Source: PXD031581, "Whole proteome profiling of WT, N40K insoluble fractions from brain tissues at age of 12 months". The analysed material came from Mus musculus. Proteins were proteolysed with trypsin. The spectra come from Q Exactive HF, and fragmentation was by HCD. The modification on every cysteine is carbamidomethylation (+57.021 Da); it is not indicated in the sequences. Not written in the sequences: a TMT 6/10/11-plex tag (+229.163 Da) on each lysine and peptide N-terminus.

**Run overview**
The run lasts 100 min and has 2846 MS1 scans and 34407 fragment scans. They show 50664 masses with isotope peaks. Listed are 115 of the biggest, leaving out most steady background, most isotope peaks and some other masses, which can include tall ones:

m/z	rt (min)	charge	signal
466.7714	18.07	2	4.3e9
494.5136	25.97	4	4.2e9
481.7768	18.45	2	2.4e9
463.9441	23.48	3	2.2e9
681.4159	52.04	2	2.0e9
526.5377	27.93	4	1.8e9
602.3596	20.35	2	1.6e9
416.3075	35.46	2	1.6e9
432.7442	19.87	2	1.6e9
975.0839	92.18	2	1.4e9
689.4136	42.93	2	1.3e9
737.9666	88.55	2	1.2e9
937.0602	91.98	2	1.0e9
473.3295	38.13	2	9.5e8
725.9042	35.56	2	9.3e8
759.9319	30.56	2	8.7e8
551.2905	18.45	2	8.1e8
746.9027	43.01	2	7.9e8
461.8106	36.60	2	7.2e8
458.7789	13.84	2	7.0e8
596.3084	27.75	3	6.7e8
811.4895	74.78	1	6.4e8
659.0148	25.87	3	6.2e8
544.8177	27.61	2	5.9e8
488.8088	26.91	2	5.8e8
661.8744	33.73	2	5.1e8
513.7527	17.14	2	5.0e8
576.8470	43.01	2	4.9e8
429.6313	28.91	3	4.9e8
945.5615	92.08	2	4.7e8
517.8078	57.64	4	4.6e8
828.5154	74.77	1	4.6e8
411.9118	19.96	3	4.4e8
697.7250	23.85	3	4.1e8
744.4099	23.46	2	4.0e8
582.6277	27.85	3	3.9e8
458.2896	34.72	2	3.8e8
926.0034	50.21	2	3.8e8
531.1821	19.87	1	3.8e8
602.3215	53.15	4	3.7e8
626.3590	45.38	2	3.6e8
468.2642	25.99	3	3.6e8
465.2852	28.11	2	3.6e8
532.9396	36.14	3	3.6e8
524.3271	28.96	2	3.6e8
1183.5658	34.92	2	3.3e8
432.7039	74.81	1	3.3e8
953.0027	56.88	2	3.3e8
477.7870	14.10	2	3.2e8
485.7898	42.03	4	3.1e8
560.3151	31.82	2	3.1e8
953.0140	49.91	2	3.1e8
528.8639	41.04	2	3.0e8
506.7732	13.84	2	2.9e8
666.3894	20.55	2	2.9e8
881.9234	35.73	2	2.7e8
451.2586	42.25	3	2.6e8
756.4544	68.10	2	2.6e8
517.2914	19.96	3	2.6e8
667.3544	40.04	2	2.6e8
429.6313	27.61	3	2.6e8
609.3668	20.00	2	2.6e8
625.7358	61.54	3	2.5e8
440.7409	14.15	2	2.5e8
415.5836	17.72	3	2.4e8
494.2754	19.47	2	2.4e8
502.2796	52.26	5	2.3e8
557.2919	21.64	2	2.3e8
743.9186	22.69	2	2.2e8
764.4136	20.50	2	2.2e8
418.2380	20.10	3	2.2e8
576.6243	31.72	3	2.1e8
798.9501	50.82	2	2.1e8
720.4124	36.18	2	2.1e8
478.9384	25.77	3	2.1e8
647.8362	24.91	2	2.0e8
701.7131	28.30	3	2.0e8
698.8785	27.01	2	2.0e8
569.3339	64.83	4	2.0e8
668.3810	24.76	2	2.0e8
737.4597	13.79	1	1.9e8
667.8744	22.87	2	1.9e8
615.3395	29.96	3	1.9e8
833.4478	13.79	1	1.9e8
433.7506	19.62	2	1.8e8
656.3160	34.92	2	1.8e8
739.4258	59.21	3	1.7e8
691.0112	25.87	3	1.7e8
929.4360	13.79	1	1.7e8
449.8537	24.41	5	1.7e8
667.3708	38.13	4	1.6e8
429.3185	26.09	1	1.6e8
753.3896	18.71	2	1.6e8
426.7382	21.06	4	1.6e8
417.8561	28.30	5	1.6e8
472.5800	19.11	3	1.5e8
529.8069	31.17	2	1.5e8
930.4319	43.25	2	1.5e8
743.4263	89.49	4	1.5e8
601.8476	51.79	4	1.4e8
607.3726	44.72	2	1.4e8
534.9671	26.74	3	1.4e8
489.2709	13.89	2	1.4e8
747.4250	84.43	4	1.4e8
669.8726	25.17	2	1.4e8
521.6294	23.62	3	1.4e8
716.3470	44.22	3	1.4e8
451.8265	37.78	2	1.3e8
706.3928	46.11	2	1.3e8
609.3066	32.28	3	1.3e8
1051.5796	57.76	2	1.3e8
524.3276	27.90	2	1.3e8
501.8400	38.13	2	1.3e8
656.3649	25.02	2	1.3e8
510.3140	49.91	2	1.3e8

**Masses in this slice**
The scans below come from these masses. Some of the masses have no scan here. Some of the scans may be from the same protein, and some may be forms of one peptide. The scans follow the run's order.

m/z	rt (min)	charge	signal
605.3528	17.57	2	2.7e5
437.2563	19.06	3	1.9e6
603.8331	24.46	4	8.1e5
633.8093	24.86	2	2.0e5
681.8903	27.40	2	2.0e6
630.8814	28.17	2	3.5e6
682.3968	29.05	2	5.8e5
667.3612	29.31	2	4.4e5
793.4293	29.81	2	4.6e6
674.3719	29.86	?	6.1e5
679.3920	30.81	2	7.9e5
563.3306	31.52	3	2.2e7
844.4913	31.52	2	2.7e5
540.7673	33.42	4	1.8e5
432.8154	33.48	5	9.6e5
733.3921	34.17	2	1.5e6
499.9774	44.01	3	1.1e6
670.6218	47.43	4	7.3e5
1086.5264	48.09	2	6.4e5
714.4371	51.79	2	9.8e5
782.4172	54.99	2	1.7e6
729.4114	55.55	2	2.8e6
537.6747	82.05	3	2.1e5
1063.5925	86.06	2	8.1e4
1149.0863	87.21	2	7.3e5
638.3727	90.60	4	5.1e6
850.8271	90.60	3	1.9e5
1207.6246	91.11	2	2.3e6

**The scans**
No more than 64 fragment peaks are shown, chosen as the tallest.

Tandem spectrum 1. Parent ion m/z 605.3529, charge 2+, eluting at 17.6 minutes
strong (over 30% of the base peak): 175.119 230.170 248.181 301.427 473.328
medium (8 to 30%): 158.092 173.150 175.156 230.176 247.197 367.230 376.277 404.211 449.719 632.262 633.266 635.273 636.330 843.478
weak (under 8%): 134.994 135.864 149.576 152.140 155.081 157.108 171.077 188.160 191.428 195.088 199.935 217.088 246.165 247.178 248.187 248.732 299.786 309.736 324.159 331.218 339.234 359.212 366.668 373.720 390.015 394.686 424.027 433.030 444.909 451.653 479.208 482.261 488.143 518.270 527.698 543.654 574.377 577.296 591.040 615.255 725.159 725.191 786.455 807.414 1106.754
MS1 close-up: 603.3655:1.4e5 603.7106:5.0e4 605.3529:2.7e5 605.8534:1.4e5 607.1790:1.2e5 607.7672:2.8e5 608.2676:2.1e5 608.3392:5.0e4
Proposed sequence: HGPDTPK
Match probability: 0.90
Source protein: Hamartin (Tsc1, Q9EP53)
Fragment matches: 230.170: tag ion | 473.328: y2 | 376.277: y1 | 367.230: b1 | 636.330: b4 | 843.478: y6 | 339.234: a1 | 574.377: y3 | 786.455: y5

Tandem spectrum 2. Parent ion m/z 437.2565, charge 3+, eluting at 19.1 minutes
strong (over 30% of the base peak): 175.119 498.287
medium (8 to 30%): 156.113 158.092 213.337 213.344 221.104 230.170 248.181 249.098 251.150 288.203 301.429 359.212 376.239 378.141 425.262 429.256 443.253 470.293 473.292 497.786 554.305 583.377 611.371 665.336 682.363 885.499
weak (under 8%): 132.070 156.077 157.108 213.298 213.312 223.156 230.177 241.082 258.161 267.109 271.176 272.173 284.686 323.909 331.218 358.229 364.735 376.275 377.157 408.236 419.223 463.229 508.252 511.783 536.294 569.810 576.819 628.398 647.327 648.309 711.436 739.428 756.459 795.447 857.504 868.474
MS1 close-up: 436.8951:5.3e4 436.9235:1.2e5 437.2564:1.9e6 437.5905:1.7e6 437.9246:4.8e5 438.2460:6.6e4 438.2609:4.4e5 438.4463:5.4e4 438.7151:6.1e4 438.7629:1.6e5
Proposed sequence: ERLQEHLR
Match probability: 0.99
Source protein: Spectrin beta chain (Sptbn2, Q68FG2)
Fragment matches: 175.119: y1 | 498.287: b2-NH3 | 425.262: y3 | 230.170: tag ion | 158.092: y1-NH3 | 288.203: y2 | 611.371: b3-NH3 | 359.212: b1 | 554.305: y4 | 682.363: y5 | 665.336: y5-NH3 | 249.098: int EH-H2O | 443.253: b5²⁺ | 251.150: int HL | 885.499: b5 | 271.176: y2-NH3 | 857.504: a5 | 536.294: y4-H2O | 331.218: a1 | 267.109: int EH | 258.161: b2²⁺ | 795.447: y6 | 739.428: b4-NH3 | 628.398: b3 | 223.156: int HL-CO | 408.236: y3-NH3 | 868.474: b5-NH3 | 157.108: y1-H2O | 511.783: b6²⁺ | 756.459: b4 | 508.252: int LQEH

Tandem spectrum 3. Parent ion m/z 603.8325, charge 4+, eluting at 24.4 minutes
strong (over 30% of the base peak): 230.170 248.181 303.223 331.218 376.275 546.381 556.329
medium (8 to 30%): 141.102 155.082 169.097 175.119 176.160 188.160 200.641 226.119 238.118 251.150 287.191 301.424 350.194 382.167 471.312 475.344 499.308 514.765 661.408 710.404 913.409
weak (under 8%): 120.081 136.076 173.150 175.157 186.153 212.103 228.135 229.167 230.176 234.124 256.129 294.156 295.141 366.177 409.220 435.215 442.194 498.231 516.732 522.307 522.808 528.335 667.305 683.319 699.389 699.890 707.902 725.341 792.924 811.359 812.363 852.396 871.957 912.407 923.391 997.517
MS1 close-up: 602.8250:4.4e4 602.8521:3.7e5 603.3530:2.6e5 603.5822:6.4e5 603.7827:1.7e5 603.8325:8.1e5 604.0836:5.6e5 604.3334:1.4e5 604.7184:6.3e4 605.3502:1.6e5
Proposed sequence: TPAGPGTADSQRPREDAVK at M+1
Match probability: 0.99
Source protein: Protein TANC1 (Tanc1, Q0VGY8)
Fragment matches: 230.170: tag ion | 556.329: b4 | 331.218: b1 | 546.381: y3 | 376.275: y1 | 303.223: a1 | 499.308: b3 | 141.102: int PA-CO | 475.344: y2 | 155.082: int GP | 226.119: int PAG | 169.097: int PA | 471.312: a3 | 710.404: b6 | 238.118: int PGT-H2O | 661.408: y4 | 997.517: b9 | 699.890: y10-NH3²⁺ M+1 | 707.902: y10²⁺ | 522.808: y7²⁺ M+1 | 522.307: y7²⁺ | 699.389: y10-NH3²⁺ | 212.103: int GPG | 528.335: a4 | 256.129: int PGT | 442.194: int PGTAD | 498.231: int PRED

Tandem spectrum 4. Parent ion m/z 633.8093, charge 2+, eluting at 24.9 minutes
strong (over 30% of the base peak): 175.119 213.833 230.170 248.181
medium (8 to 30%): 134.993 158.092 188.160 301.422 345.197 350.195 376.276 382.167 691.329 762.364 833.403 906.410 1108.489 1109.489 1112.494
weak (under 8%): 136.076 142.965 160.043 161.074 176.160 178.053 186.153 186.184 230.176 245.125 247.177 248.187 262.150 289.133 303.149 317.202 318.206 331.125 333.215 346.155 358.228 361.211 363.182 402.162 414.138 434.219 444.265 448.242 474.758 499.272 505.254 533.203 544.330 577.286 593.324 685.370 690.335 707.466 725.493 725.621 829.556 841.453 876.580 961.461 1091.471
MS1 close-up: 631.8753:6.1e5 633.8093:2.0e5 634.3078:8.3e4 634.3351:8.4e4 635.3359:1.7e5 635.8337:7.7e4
Proposed sequence: MSENAAAGMR
Match probability: 0.99
Source protein: Protocadherin gamma A12 (Pcdhga12, Q91XY7)
Fragment matches: 230.170: tag ion | 175.119: y1 | 158.092: y1-NH3 | 691.329: b4 | 762.364: b5 | 906.410: y9 | 833.403: b6 | 577.286: b3 | 361.211: b1 | 690.335: y7 | 346.155: y3-NH3 | 331.125: int SEN | 333.215: a1 | 363.182: y3 | 402.162: int SENA | 434.219: y4 | 961.461: b8 | 448.242: b2 | 289.133: y2-NH3 | 505.254: y5

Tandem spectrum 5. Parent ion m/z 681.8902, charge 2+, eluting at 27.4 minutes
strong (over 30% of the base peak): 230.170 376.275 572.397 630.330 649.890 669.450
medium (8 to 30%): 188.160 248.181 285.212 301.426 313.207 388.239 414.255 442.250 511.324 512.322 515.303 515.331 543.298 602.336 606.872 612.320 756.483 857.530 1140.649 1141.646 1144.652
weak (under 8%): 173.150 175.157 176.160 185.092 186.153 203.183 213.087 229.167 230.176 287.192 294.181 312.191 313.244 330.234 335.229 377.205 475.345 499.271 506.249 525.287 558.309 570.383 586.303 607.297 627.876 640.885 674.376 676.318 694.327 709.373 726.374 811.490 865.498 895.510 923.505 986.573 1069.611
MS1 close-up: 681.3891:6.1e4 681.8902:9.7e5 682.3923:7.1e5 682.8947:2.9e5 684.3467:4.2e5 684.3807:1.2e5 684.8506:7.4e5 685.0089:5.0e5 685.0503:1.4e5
Proposed sequence: M[Oxidation]ETSPPVK
Match probability: 0.99
Source protein: Versican core protein (Vcan, Q62059)
Fragment matches: 669.450: y4 | 230.170: tag ion | 649.890: prec-CH4SO²⁺ | 376.275: y1 | 630.330: b4-CH4SO | 572.397: y3 | 756.483: y5 | 442.250: b2-CH4SO | 543.298: b3-CH4SO | 857.530: y6 | 986.573: y7 | 294.181: int PPV | 923.505: b7-CH4SO | 694.327: b4 | 377.205: b1 | 607.297: b3 | 506.249: b2 | 475.345: y2 | 335.229: y4²⁺ | 676.318: b4-H2O

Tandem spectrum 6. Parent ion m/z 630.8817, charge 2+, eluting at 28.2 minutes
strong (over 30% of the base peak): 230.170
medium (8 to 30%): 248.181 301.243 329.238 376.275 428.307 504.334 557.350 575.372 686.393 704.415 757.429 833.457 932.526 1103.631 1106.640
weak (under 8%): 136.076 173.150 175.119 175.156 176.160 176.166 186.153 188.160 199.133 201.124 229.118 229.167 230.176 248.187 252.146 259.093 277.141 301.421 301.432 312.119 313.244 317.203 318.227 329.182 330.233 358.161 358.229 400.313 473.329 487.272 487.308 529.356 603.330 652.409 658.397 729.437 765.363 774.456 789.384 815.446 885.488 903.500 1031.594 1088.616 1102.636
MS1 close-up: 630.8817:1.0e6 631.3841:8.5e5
Proposed sequence: VVEEAQK
Match probability: 0.99
Source protein: Cortactin-binding protein 2 (Cttnbp2, B9EJA2)
Fragment matches: 230.170: tag ion | 329.238: b1 | 301.243: a1 | 376.275: y1 | 686.393: b4 | 428.307: b2 | 557.350: b3 | 575.372: y3 | 932.526: y6 | 504.334: y2 | 757.429: b5 | 704.415: y4 | 833.457: y5 | 658.397: a4 | 885.488: b6 | 529.356: a3 | 400.313: a2 | 229.118: int VE | 358.161: int VEE | 487.308: y2-NH3 | 201.124: int VE-CO | 729.437: a5 | 815.446: y5-H2O | 259.093: int EE

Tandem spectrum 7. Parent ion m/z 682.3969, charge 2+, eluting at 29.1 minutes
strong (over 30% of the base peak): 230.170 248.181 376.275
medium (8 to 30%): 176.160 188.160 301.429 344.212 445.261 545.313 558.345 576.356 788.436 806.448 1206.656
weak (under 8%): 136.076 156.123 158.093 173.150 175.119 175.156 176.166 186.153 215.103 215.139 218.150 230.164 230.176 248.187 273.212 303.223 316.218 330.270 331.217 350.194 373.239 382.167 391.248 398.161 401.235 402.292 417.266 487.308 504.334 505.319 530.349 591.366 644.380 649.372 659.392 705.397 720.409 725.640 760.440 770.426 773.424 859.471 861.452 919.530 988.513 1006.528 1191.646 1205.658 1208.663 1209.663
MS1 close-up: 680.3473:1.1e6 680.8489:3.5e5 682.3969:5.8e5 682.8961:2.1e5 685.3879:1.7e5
Proposed sequence: NTLTEAEK
Match probability: 0.99
Source protein: Spectrin beta chain, non-erythrocytic 1 (Sptbn1, Q62261)
Fragment matches: 230.170: tag ion | 376.275: y1 | 445.261: b2 | 576.356: y3 | 558.345: b3 | 344.212: b1 | 788.436: b5 | 806.448: y5 | 505.319: y2 | 859.471: b6 | 417.266: a2 | 530.349: a3 | 659.392: b4 | 316.218: a1 | 988.513: b7 | 705.397: y4 | 770.426: b5-H2O | 760.440: a5 | 487.308: y2-H2O | 919.530: y6

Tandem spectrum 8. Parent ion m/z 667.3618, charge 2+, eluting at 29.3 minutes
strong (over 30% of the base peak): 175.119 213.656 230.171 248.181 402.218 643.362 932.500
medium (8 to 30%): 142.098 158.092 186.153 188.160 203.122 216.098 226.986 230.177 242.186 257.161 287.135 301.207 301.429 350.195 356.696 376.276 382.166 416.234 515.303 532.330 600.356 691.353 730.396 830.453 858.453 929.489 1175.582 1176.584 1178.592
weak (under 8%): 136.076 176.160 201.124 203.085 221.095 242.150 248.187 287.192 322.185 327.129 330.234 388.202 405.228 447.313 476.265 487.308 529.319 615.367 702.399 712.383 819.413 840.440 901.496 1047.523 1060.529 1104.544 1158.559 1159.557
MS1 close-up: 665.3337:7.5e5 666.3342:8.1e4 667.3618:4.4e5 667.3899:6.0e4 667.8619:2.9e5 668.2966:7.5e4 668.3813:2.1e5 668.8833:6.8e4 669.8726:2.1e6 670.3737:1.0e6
Proposed sequence: GDLQSQAMVR
Match probability: 0.99
Source protein: Collagen alpha-1(XIV) chain (Col14a1, Q80X19)
Fragment matches: 230.171: tag ion | 175.119: y1 | 402.218: b2 | 932.500: y8 | 643.362: b4 | 858.453: b6 | 515.303: b3 | 929.489: b7 | 730.396: b5 | 257.161: y2-NH3 | 830.453: a6 | 158.092: y1-NH3 | 691.353: y6 | 287.135: int SQA | 615.367: a4 | 1060.529: b8 | 287.192: b1 | 476.265: y4 | 712.383: b5-H2O | 819.413: y7 | 702.399: a5 | 901.496: a7 | 487.308: a3 | 388.202: y3-NH3 | 840.440: b6-H2O | 405.228: y3 | 1047.523: y9

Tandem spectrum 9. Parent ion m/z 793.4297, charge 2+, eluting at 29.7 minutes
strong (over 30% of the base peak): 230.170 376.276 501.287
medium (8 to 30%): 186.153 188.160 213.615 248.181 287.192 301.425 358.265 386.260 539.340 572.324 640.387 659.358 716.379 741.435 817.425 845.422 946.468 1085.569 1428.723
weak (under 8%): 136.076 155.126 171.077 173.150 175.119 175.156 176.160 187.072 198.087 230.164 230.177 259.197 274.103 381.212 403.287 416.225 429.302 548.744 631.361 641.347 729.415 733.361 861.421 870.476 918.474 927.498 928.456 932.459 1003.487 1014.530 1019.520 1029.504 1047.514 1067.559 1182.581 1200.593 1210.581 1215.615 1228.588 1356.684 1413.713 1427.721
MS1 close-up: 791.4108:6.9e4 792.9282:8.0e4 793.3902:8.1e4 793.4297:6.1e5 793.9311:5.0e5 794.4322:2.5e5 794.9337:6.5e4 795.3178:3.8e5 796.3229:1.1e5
Proposed sequence: GVDASGETTYK
Match probability: 0.99
Source protein: Phosphatidylinositol 4-phosphate 5-kinase type-1 gamma (Pip5k1c, O70161)
Fragment matches: 230.170: tag ion | 501.287: b3 | 376.276: y1 | 287.192: b1 | 539.340: y2 | 358.265: a2 | 845.422: b7 | 386.260: b2 | 572.324: b4 | 741.435: y4 | 1085.569: y8 | 716.379: b6 | 946.468: b8 | 659.358: b5 | 640.387: y3 | 817.425: a7 | 1029.504: b9-H2O | 927.498: y6 | 259.197: a1 | 1014.530: y7 | 136.076: imm. Y | 631.361: a5 | 1182.581: y9-H2O | 928.456: b8-H2O | 870.476: y5 | 1047.514: b9 | 1200.593: y9 | 918.474: a8 | 1067.559: y8-H2O | 1210.581: b10 | 1019.520: a9 | 274.103: int DAS | 641.347: b5-H2O | 187.072: int DA

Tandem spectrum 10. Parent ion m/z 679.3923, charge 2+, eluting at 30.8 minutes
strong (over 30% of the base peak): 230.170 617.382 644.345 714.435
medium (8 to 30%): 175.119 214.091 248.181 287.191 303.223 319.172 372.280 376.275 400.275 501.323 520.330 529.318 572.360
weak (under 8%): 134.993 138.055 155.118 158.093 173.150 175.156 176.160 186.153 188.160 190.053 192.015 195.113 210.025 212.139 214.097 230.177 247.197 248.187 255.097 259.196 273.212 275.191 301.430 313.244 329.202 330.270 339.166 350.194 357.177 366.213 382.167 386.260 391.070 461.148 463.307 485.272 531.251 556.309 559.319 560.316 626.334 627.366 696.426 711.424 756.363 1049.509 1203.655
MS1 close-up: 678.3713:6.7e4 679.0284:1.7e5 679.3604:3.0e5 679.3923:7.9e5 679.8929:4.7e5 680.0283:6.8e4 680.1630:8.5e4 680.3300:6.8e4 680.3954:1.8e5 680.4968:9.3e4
Proposed sequence: GLEDPPGSK
Match probability: 0.99
Source protein: Hamartin (Tsc1, Q9EP53)
Fragment matches: 644.345: b4 | 714.435: y5 | 230.170: tag ion | 617.382: y4 | 529.318: b3 | 287.191: b1 | 400.275: b2 | 372.280: a2 | 520.330: y3 | 376.275: y1 | 501.323: a3 | 463.307: y2 | 696.426: y5-H2O | 259.196: a1 | 195.113: int PP | 626.334: b4-H2O | 339.166: int PPGS

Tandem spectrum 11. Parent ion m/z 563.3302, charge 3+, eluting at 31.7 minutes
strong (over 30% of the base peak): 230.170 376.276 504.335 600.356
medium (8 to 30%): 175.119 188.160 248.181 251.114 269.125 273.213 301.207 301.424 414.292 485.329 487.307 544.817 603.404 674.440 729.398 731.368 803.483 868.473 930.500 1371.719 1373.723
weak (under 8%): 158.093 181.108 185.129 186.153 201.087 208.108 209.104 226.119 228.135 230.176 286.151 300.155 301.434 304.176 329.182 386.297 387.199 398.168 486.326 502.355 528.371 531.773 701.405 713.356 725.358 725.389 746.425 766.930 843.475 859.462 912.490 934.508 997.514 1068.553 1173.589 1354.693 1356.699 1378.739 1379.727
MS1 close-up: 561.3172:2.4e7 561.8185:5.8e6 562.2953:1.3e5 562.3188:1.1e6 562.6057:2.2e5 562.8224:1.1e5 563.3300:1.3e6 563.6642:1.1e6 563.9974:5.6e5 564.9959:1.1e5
Proposed sequence: ALADEREAVQK
Match probability: 0.99
Source protein: Spectrin beta chain, non-erythrocytic 1 (Sptbn1, Q62261)
Fragment matches: 230.170: tag ion | 600.356: b4 | 376.276: y1 | 504.335: y2 | 301.207: b1 | 414.292: b2 | 544.817: y7²⁺ | 674.440: y4 | 485.329: b3 | 603.404: y3 | 487.307: y2-NH3 | 868.473: b6-NH3 | 803.483: y5 | 729.398: b5 | 273.213: a1 | 997.514: b7-NH3 | 386.297: a2 | 1068.553: b8-NH3 | 201.087: int EA | 300.155: int LAD | 286.151: int ER | 701.405: a5 | 185.129: int LA | 486.326: y2-H2O | 228.135: int VQ

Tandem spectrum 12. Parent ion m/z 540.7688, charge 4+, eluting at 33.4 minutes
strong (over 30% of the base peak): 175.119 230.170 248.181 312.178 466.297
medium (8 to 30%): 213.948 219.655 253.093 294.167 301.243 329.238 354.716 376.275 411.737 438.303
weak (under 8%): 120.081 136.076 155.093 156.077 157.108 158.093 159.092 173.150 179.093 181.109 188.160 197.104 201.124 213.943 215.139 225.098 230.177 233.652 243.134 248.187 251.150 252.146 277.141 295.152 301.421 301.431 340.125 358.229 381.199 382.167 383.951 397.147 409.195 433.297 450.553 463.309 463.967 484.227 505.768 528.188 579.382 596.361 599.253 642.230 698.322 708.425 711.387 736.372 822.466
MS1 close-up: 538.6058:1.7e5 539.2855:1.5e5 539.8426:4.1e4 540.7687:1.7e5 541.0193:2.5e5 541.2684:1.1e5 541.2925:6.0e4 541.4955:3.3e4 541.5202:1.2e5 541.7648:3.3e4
Proposed sequence: VHLENMGSHDIVDGN[Deamidated]HR
Match probability: 0.99
Source protein: Spectrin beta chain, non-erythrocytic 1 (Sptbn1, Q62261) (or a close relative)
Fragment matches: 312.178: y2 | 466.297: b2 | 175.119: y1 | 230.170: tag ion | 329.238: b1 | 253.093: int HD | 411.737: b5²⁺ | 301.243: a1 | 294.167: y2-H2O | 438.303: a2 | 354.716: b4²⁺ | 484.227: y4 | 397.147: int GSHD | 233.652: b2²⁺ | 225.098: int SH | 158.093: y1-NH3 | 295.152: y2-NH3 | 579.382: b3 | 340.125: int SHD | 599.253: y5 | 197.104: int SH-CO | 708.425: b4 | 215.139: int LE-CO | 251.150: int HL | 698.322: y6 | 243.134: int LE | 822.466: b5 | 450.553: b10³⁺ | 505.768: b7²⁺ | 157.108: y1-H2O | 409.195: y3-H2O

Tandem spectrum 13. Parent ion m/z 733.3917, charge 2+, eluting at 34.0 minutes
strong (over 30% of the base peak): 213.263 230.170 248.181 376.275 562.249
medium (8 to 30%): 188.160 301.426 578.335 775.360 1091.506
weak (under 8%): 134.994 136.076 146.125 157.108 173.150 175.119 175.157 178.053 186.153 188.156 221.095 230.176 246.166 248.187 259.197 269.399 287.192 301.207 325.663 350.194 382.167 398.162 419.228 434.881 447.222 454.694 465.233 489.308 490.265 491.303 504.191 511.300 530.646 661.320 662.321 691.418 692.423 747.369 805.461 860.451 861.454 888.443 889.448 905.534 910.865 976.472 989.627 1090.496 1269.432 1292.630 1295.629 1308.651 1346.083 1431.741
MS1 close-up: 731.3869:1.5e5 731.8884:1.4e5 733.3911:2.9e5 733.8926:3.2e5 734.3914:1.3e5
Proposed sequence: GCDVNLSDK
Match probability: 0.99
Source protein: Protein TANC1 (Tanc1, Q0VGY8)
Fragment matches: 230.170: tag ion | 562.249: b3 | 376.275: y1 | 775.360: b5 | 578.335: y3 | 419.228: a2 | 287.192: b1 | 447.222: b2 | 491.303: y2 | 661.320: b4 | 805.461: y5 | 747.369: a5 | 888.443: b6 | 1090.496: b8 | 691.418: y4 | 259.197: a1 | 860.451: a6

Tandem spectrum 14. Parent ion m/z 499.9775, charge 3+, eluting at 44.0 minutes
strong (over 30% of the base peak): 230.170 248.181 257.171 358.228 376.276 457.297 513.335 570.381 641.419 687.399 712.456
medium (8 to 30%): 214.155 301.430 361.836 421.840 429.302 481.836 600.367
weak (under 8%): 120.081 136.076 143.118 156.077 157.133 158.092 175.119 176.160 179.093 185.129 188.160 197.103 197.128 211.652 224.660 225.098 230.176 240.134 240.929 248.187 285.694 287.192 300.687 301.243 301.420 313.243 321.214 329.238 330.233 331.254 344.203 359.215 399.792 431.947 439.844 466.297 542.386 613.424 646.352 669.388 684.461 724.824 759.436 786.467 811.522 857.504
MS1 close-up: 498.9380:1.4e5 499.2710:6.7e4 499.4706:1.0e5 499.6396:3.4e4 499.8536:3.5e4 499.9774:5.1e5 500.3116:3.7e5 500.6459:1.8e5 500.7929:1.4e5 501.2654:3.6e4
Proposed sequence: GAVLAAVSSHK
Match probability: 0.99
Source protein: Peripheral plasma membrane protein CASK (Cask, B9EJ23)
Fragment matches: 641.419: b5 | 570.381: b4 | 376.276: y1 | 457.297: b3 | 230.170: tag ion | 712.456: b6 | 358.228: b2 | 513.335: y2 | 257.171: y2²⁺ | 687.399: y4 | 600.367: y3 | 429.302: a3 | 330.233: a2 | 225.098: int SH | 613.424: a5 | 786.467: y5 | 300.687: y3²⁺ | 185.129: int LA | 287.192: b1 | 684.461: a6 | 669.388: y4-H2O | 811.522: b7 | 542.386: a4 | 344.203: y4²⁺ | 157.133: int LA-CO | 857.504: y6 | 197.103: int SH-CO

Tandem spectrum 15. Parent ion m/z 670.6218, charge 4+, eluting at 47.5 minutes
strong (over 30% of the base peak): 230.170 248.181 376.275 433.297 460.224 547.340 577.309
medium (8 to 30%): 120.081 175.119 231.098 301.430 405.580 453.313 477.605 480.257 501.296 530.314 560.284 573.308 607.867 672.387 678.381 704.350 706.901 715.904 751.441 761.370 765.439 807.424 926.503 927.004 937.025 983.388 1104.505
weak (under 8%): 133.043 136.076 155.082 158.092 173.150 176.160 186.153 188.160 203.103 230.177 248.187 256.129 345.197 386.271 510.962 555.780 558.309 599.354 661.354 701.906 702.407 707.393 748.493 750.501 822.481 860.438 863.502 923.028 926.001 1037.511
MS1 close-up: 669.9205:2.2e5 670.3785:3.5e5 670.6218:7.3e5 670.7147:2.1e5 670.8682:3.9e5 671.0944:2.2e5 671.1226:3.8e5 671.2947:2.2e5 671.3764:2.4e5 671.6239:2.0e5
Proposed sequence: RAEVGKDESVITEEMNGK
Match probability: 0.99
Source protein: Band 4.1-like protein 2 (Epb41l2, O70318)
Fragment matches: 230.170: tag ion | 433.297: y2 | 547.340: y3 | 460.224: y6-NH3²⁺ | 376.275: y1 | 678.381: y4 | 715.904: b9²⁺ | 607.867: b7²⁺ | 765.439: b10²⁺ | 530.314: y3-NH3 | 706.901: b9-H2O²⁺ | 672.387: b8²⁺ | 937.025: b13²⁺ | 477.605: b9³⁺ | 405.580: b7³⁺ | 807.424: y5 | 863.502: b12-H2O²⁺ | 707.393: b9-NH3²⁺ | 1037.511: y7 | 386.271: b1 | 661.354: y4-NH3 | 599.354: b7-NH3²⁺

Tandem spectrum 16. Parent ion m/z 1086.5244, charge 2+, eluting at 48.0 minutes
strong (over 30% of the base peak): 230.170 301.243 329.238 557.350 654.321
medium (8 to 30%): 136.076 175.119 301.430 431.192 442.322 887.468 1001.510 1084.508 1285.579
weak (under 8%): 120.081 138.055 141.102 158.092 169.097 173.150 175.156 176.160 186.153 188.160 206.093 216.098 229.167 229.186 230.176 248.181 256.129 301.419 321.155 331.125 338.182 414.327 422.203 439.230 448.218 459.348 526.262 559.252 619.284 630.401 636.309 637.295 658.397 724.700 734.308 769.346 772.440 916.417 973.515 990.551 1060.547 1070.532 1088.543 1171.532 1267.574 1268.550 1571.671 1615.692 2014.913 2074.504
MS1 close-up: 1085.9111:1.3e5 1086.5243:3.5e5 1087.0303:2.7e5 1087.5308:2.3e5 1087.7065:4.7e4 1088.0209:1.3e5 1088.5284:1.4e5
Proposed sequence: VLDTNDNSPAFDQSTYR
Match probability: 0.99
Source protein: Protocadherin alpha C2 (Pcdhac2, Q91Y09)
Fragment matches: 230.170: tag ion | 654.321: y5 | 329.238: b1 | 301.243: a1 | 557.350: b3 | 175.119: y1 | 1285.579: y11 | 887.468: b6 | 442.322: b2 | 136.076: imm. Y | 1084.508: y9 | 1001.510: b7 | 431.192: int PAFD | 636.309: y5-H2O | 321.155: y2-NH3 | 158.092: y1-NH3 | 1615.692: y14 | 1060.547: a8 | 120.081: imm. F | 658.397: b4 | 637.295: y5-NH3 | 169.097: int PA | 772.440: b5 | 338.182: y2 | 439.230: y3 | 559.252: int PAFDQ | 526.262: y4 | 1070.532: b8-H2O | 141.102: int PA-CO | 1088.543: b8 | 216.098: int TN | 331.125: int DTN | 422.203: y3-NH3 | 1267.574: y11-H2O | 256.129: int SPA | 916.417: y7 | 414.327: a2 | 1171.532: y10 | 1268.550: y11-NH3 | 769.346: y6 | 630.401: a4 | 973.515: a7

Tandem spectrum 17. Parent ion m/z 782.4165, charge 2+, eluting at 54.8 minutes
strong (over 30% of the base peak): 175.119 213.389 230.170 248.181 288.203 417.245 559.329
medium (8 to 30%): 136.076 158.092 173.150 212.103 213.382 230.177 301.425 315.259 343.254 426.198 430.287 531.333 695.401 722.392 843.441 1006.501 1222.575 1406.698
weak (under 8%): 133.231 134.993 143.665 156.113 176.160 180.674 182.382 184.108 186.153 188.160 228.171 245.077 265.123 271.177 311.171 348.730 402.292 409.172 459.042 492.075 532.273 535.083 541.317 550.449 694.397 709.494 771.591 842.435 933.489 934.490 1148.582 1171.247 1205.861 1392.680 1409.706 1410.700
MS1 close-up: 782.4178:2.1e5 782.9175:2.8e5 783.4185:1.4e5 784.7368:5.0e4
Proposed sequence: LSEYPNVDELR
Match probability: 0.99
Source protein: Rho guanine nucleotide exchange factor 12 (Arhgef12, Q8R4H2)
Fragment matches: 230.170: tag ion | 175.119: y1 | 288.203: y2 | 417.245: y3 | 559.329: b3 | 722.392: b4 | 136.076: imm. Y | 158.092: y1-NH3 | 343.254: b1 | 531.333: a3 | 426.198: int PNVD | 430.287: b2 | 315.259: a1 | 311.171: int PNV | 694.397: a4 | 934.490: b6 M+1 | 933.489: b6 | 271.177: y2-NH3 | 402.292: a2 | 532.273: y4 | 541.317: b3-H2O | 842.435: y7

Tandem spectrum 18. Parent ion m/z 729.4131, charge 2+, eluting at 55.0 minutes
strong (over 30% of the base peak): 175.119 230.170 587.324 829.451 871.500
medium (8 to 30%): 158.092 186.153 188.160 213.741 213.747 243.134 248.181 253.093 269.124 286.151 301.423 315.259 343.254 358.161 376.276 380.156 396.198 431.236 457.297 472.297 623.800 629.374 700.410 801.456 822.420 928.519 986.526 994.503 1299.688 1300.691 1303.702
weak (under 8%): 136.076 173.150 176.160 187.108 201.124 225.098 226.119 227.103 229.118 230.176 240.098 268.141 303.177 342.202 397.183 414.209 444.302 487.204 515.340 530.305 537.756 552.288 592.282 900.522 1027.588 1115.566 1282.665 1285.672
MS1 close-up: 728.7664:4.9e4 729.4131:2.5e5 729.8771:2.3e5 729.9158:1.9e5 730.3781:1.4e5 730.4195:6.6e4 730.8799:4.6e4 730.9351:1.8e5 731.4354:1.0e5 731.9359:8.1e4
Proposed sequence: LEDLEVVQQR
Match probability: 0.99
Source protein: Spectrin beta chain (Sptbn2, Q68FG2)
Fragment matches: 230.170: tag ion | 829.451: b5 | 587.324: b3 | 175.119: y1 | 871.500: y7 | 928.519: b6 | 343.254: b1 | 315.259: a1 | 700.410: b4 | 158.092: y1-NH3 | 629.374: y5 | 472.297: b2 | 286.151: y2-NH3 | 358.161: int EDL | 801.456: a5 | 986.526: y8 | 431.236: y3 | 243.134: int LE | 1115.566: y9 | 900.522: a6 | 303.177: y2 | 487.204: int EDLE | 342.202: int LEV | 414.209: y3-NH3 | 1027.588: b7 | 229.118: int DL | 201.124: int DL-CO | 444.302: a2 | 530.305: y4

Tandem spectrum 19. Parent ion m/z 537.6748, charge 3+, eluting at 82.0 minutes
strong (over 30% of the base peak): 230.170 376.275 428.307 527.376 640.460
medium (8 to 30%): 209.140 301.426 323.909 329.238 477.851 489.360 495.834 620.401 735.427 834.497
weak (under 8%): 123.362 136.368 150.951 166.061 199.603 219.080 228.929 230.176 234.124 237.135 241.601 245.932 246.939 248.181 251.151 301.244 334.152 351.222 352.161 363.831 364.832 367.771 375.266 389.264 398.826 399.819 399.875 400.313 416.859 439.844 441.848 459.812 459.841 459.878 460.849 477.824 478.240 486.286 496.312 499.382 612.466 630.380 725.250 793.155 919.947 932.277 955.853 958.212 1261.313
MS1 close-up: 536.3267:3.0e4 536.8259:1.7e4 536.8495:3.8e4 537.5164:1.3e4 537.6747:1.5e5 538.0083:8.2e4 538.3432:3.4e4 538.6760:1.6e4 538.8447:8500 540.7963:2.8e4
Proposed sequence: VVVLHVDMLK
Match probability: 0.99
Source protein: Protein RRP5 homolog (Pdcd11, Q6NS46)
Fragment matches: 527.376: b3 | 640.460: b4 | 428.307: b2 | 230.170: tag ion | 376.275: y1 | 329.238: b1 | 735.427: y4 | 489.360: y2 | 620.401: y3 | 834.497: y5 | 209.140: int HV-CO | 301.244: a1 | 499.382: a3 | 612.466: a4 | 237.135: int HV | 496.312: b7²⁺ | 352.161: int HVD | 400.313: a2 | 251.151: int LH | 389.264: b5²⁺ | 486.286: y6²⁺

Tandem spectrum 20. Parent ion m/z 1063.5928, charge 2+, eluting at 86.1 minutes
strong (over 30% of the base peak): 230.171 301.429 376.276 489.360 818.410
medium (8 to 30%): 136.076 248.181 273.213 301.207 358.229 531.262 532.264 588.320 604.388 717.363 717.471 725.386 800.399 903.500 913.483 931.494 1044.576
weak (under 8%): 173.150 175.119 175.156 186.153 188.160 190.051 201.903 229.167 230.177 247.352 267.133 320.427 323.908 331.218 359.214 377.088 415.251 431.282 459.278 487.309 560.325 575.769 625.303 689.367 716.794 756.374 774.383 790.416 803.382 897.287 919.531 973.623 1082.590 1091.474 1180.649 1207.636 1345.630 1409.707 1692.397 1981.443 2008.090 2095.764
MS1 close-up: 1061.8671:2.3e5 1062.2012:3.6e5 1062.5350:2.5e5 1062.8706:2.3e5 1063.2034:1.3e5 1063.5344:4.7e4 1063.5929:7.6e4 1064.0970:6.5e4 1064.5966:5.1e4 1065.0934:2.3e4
Proposed sequence: AGTEETILYSDIDLK
Match probability: 0.99
Source protein: Omega-amidase NIT2 (Nit2, Q9JHW2)
Fragment matches: 230.171: tag ion | 489.360: y2 | 376.276: y1 | 818.410: b6 | 931.494: b7 | 717.363: b5 | 588.320: b4 | 301.207: b1 | 1044.576: b8 | 136.076: imm. Y | 604.388: y3 | 717.471: y4 | 903.500: a7 | 273.213: a1 | 358.229: b2 | 800.399: b6-H2O | 913.483: y14²⁺ | 790.416: a6 | 1207.636: b9 | 1082.590: y7 | 689.367: a5 | 431.282: a3 | 1409.707: b11 | 560.325: a4 | 919.531: y6 | 459.278: b3

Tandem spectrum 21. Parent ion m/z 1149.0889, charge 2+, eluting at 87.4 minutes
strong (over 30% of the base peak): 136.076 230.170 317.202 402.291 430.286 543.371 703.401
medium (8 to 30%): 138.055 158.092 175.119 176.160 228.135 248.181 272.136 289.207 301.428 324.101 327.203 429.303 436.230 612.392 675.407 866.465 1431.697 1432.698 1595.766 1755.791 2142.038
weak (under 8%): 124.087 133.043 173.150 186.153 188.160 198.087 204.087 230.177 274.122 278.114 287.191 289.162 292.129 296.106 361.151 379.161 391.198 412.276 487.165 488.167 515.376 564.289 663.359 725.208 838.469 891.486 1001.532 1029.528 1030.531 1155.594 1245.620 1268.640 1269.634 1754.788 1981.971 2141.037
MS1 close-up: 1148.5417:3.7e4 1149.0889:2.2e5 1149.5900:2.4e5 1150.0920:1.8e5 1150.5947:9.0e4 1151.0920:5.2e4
Proposed sequence: SIICYYNTYQVVQFNR
Match probability: 0.99
Source protein: Ragulator complex protein LAMTOR3 (Lamtor3, O88653)
Fragment matches: 317.202: b1 | 230.170: tag ion | 430.286: b2 | 543.371: b3 | 402.291: a2 | 136.076: imm. Y | 703.401: b4 | 289.207: a1 | 175.119: y1 | 228.135: int QV | 866.465: b5 | 272.136: y2-NH3 | 158.092: y1-NH3 | 1432.698: y11 M+1 | 675.407: a4 | 436.230: y3 | 1431.697: y11 | 327.203: int QVV | 324.101: int CY | 1001.532: a6 | 391.198: int YQV | 292.129: int YQ | 1269.634: y10 M+1 | 838.469: a5 | 278.114: int YN | 379.161: int YNT | 487.165: int CYY | 1030.531: b6 M+1 | 1754.788: y13 | 412.276: b2-H2O | 515.376: a3 | 1029.528: b6 | 663.359: y5 | 133.043: imm. C(cam) | 564.289: y4 | 289.162: y2 | 1268.640: y10 | 274.122: int IC | 296.106: int CY-CO | 361.151: int YNT-H2O

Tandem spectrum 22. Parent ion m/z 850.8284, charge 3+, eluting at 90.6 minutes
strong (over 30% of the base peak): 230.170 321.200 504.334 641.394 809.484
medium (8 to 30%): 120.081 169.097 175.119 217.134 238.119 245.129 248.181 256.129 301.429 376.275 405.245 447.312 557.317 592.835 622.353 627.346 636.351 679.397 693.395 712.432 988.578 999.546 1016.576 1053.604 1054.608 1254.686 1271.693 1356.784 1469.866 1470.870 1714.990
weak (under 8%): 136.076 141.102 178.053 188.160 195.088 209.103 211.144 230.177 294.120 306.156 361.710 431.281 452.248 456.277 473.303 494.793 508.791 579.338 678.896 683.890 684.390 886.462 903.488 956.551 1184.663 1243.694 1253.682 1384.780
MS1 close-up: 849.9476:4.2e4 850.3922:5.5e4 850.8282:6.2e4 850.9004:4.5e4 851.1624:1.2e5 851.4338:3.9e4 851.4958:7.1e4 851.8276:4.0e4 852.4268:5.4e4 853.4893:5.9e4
Proposed sequence: SRPEGFLPASLLPFPAHGAK
Match probability: 0.99
Source protein: SH3 domain-containing kinase-binding protein 1 (Sh3kbp1, Q8R550)
Fragment matches: 504.334: y3 | 230.170: tag ion | 809.484: y6 | 641.394: y4 | 321.200: y4²⁺ | 376.275: y1 | 636.351: b10²⁺ | 627.346: b10-H2O²⁺ | 447.312: y2 | 1356.784: a11 | 120.081: imm. F | 1054.608: y8 M+1 | 217.134: int PF-CO | 592.835: b9²⁺ | 712.432: y5 | 245.129: int PF | 1053.604: y8 | 988.578: a7 | 256.129: int PAS | 238.119: int PAS-H2O | 405.245: y6²⁺ | 1271.693: b10 | 999.546: b7-NH3 | 1016.576: b7 | 169.097: int PA | 693.395: y18³⁺ | 557.317: b8²⁺ | 956.551: y7 | 1384.780: b11 | 886.462: b6-NH3 | 508.791: b7²⁺ | 473.303: b2 | 306.156: int PAH | 141.102: int PA-CO | 209.103: int AH | 1253.682: b10-H2O | 1243.694: a10 | 903.488: b6 | 452.248: b6²⁺ | 456.277: b2-NH3 | 211.144: int LP | 1184.663: b9 | 683.890: b11-H2O²⁺ | 195.088: int HG

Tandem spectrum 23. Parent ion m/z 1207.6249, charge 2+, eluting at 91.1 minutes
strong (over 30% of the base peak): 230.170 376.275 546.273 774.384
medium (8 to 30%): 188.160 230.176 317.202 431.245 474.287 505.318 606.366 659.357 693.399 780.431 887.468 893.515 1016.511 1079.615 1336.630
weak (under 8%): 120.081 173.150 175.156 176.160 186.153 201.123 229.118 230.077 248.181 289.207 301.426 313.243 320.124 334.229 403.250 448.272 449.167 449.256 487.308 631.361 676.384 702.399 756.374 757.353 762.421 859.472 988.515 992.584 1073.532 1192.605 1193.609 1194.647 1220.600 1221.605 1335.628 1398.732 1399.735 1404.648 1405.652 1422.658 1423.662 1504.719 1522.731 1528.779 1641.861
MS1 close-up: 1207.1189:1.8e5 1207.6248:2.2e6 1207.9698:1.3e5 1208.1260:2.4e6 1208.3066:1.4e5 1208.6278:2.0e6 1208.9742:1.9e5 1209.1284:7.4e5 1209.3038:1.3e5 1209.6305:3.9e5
Proposed sequence: SNDIDLEGFDSVISSTEK
Match probability: 0.99
Source protein: SH3 domain-containing kinase-binding protein 1 (Sh3kbp1, Q8R550)
Fragment matches: 546.273: b3 | 230.170: tag ion | 774.384: b5 | 376.275: y1 | 780.431: y5 | 887.468: b6 | 505.318: y2 | 317.202: b1 | 1016.511: b7 | 693.399: y4 | 606.366: y3 | 659.357: b4 | 893.515: y6 | 1336.630: b10 M+1 | 431.245: b2 | 1079.615: y8 | 1335.628: b10 | 1073.532: b8 | 1423.662: b11 M+1 | 120.081: imm. F | 289.207: a1 | 1399.735: y11 M+1 | 403.250: a2 | 988.515: a7 | 1422.658: b11 | 1398.732: y11 | 487.308: y2-H2O | 757.353: b5-NH3 | 756.374: b5-H2O | 762.421: y5-H2O | 1193.609: a9 M+1 | 631.361: a4 | 201.123: int IS | 1194.647: y9 | 992.584: y7 | 859.472: a6 | 1221.605: b9 M+1 | 229.118: int DI | 1192.605: a9 | 1220.600: b9 | 320.124: int GFD | 230.077: int ND | 449.167: int EGFD | 1404.648: b11-H2O

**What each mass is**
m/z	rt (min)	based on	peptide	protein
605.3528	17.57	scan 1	HGPDTPK	Tsc1
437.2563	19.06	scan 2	ERLQEHLR	Sptbn2
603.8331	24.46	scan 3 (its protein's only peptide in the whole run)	TPAGPGTADSQRPREDAVK at M+1	Tanc1 (rests on one peptide)
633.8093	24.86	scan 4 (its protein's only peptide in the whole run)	MSENAAAGMR	Pcdhga12 (rests on one peptide)
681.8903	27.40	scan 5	M[Oxidation]ETSPPVK	Vcan
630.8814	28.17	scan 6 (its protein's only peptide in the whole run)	VVEEAQK	Cttnbp2 (rests on one peptide)
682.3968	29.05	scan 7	NTLTEAEK	Sptbn1
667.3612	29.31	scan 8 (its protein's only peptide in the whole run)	GDLQSQAMVR	Col14a1 (rests on one peptide)
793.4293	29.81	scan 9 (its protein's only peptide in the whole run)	GVDASGETTYK	Pip5k1c (rests on one peptide)
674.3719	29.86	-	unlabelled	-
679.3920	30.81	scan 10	GLEDPPGSK	Tsc1
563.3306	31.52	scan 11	ALADEREAVQK	Sptbn1
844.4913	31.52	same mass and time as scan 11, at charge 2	ALADEREAVQK	Sptbn1
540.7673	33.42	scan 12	VHLENMGSHDIVDGN[Deamidated]HR	Sptbn1 (or a close relative)
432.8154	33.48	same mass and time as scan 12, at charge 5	VHLENMGSHDIVDGN[Deamidated]HR	Sptbn1 (or a close relative)
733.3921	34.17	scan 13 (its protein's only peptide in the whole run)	GCDVNLSDK	Tanc1 (rests on one peptide)
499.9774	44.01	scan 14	GAVLAAVSSHK	Cask
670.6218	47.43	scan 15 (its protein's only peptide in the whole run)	RAEVGKDESVITEEMNGK	Epb41l2 (rests on one peptide)
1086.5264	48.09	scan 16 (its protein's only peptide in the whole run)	VLDTNDNSPAFDQSTYR	Pcdhac2 (rests on one peptide)
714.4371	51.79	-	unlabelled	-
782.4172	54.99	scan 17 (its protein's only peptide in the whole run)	LSEYPNVDELR	Arhgef12 (rests on one peptide)
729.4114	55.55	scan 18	LEDLEVVQQR	Sptbn2
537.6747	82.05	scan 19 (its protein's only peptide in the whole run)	VVVLHVDMLK	Pdcd11 (rests on one peptide)
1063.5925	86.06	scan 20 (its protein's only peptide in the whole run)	AGTEETILYSDIDLK	Nit2 (rests on one peptide)
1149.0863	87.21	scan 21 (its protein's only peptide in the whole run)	SIICYYNTYQVVQFNR	Lamtor3 (rests on one peptide)
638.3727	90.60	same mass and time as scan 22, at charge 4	SRPEGFLPASLLPFPAHGAK	Sh3kbp1
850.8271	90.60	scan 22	SRPEGFLPASLLPFPAHGAK	Sh3kbp1
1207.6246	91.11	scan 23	SNDIDLEGFDSVISSTEK	Sh3kbp1

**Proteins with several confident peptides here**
- Scans 1 and 10: 2 peptides of Hamartin (Tsc1, Q9EP53). These scans cover residues 440-448 and 540-546 of its 1161 residues.
- Scans 2 and 18: 2 peptides of Spectrin beta chain (Sptbn2, Q68FG2). These scans cover residues 884-893 and 1688-1695 of its 2388 residues.
- Scans 3 and 13: 2 peptides of Protein TANC1 (Tanc1, Q0VGY8). These scans cover residues 475-493 and 1132-1140 of its 1856 residues.
- Scans 7, 11 and 12: 3 peptides of Spectrin beta chain, non-erythrocytic 1 (Sptbn1, Q62261). These scans cover residues 47-57, 128-144 and 1092-1099 of its 2363 residues. 1 of the peptides could also come from a close relative.
- Scans 22 and 23: 2 peptides of SH3 domain-containing kinase-binding protein 1 (Sh3kbp1, Q8R550). These scans cover residues 173-192 and 502-519 of its 709 residues.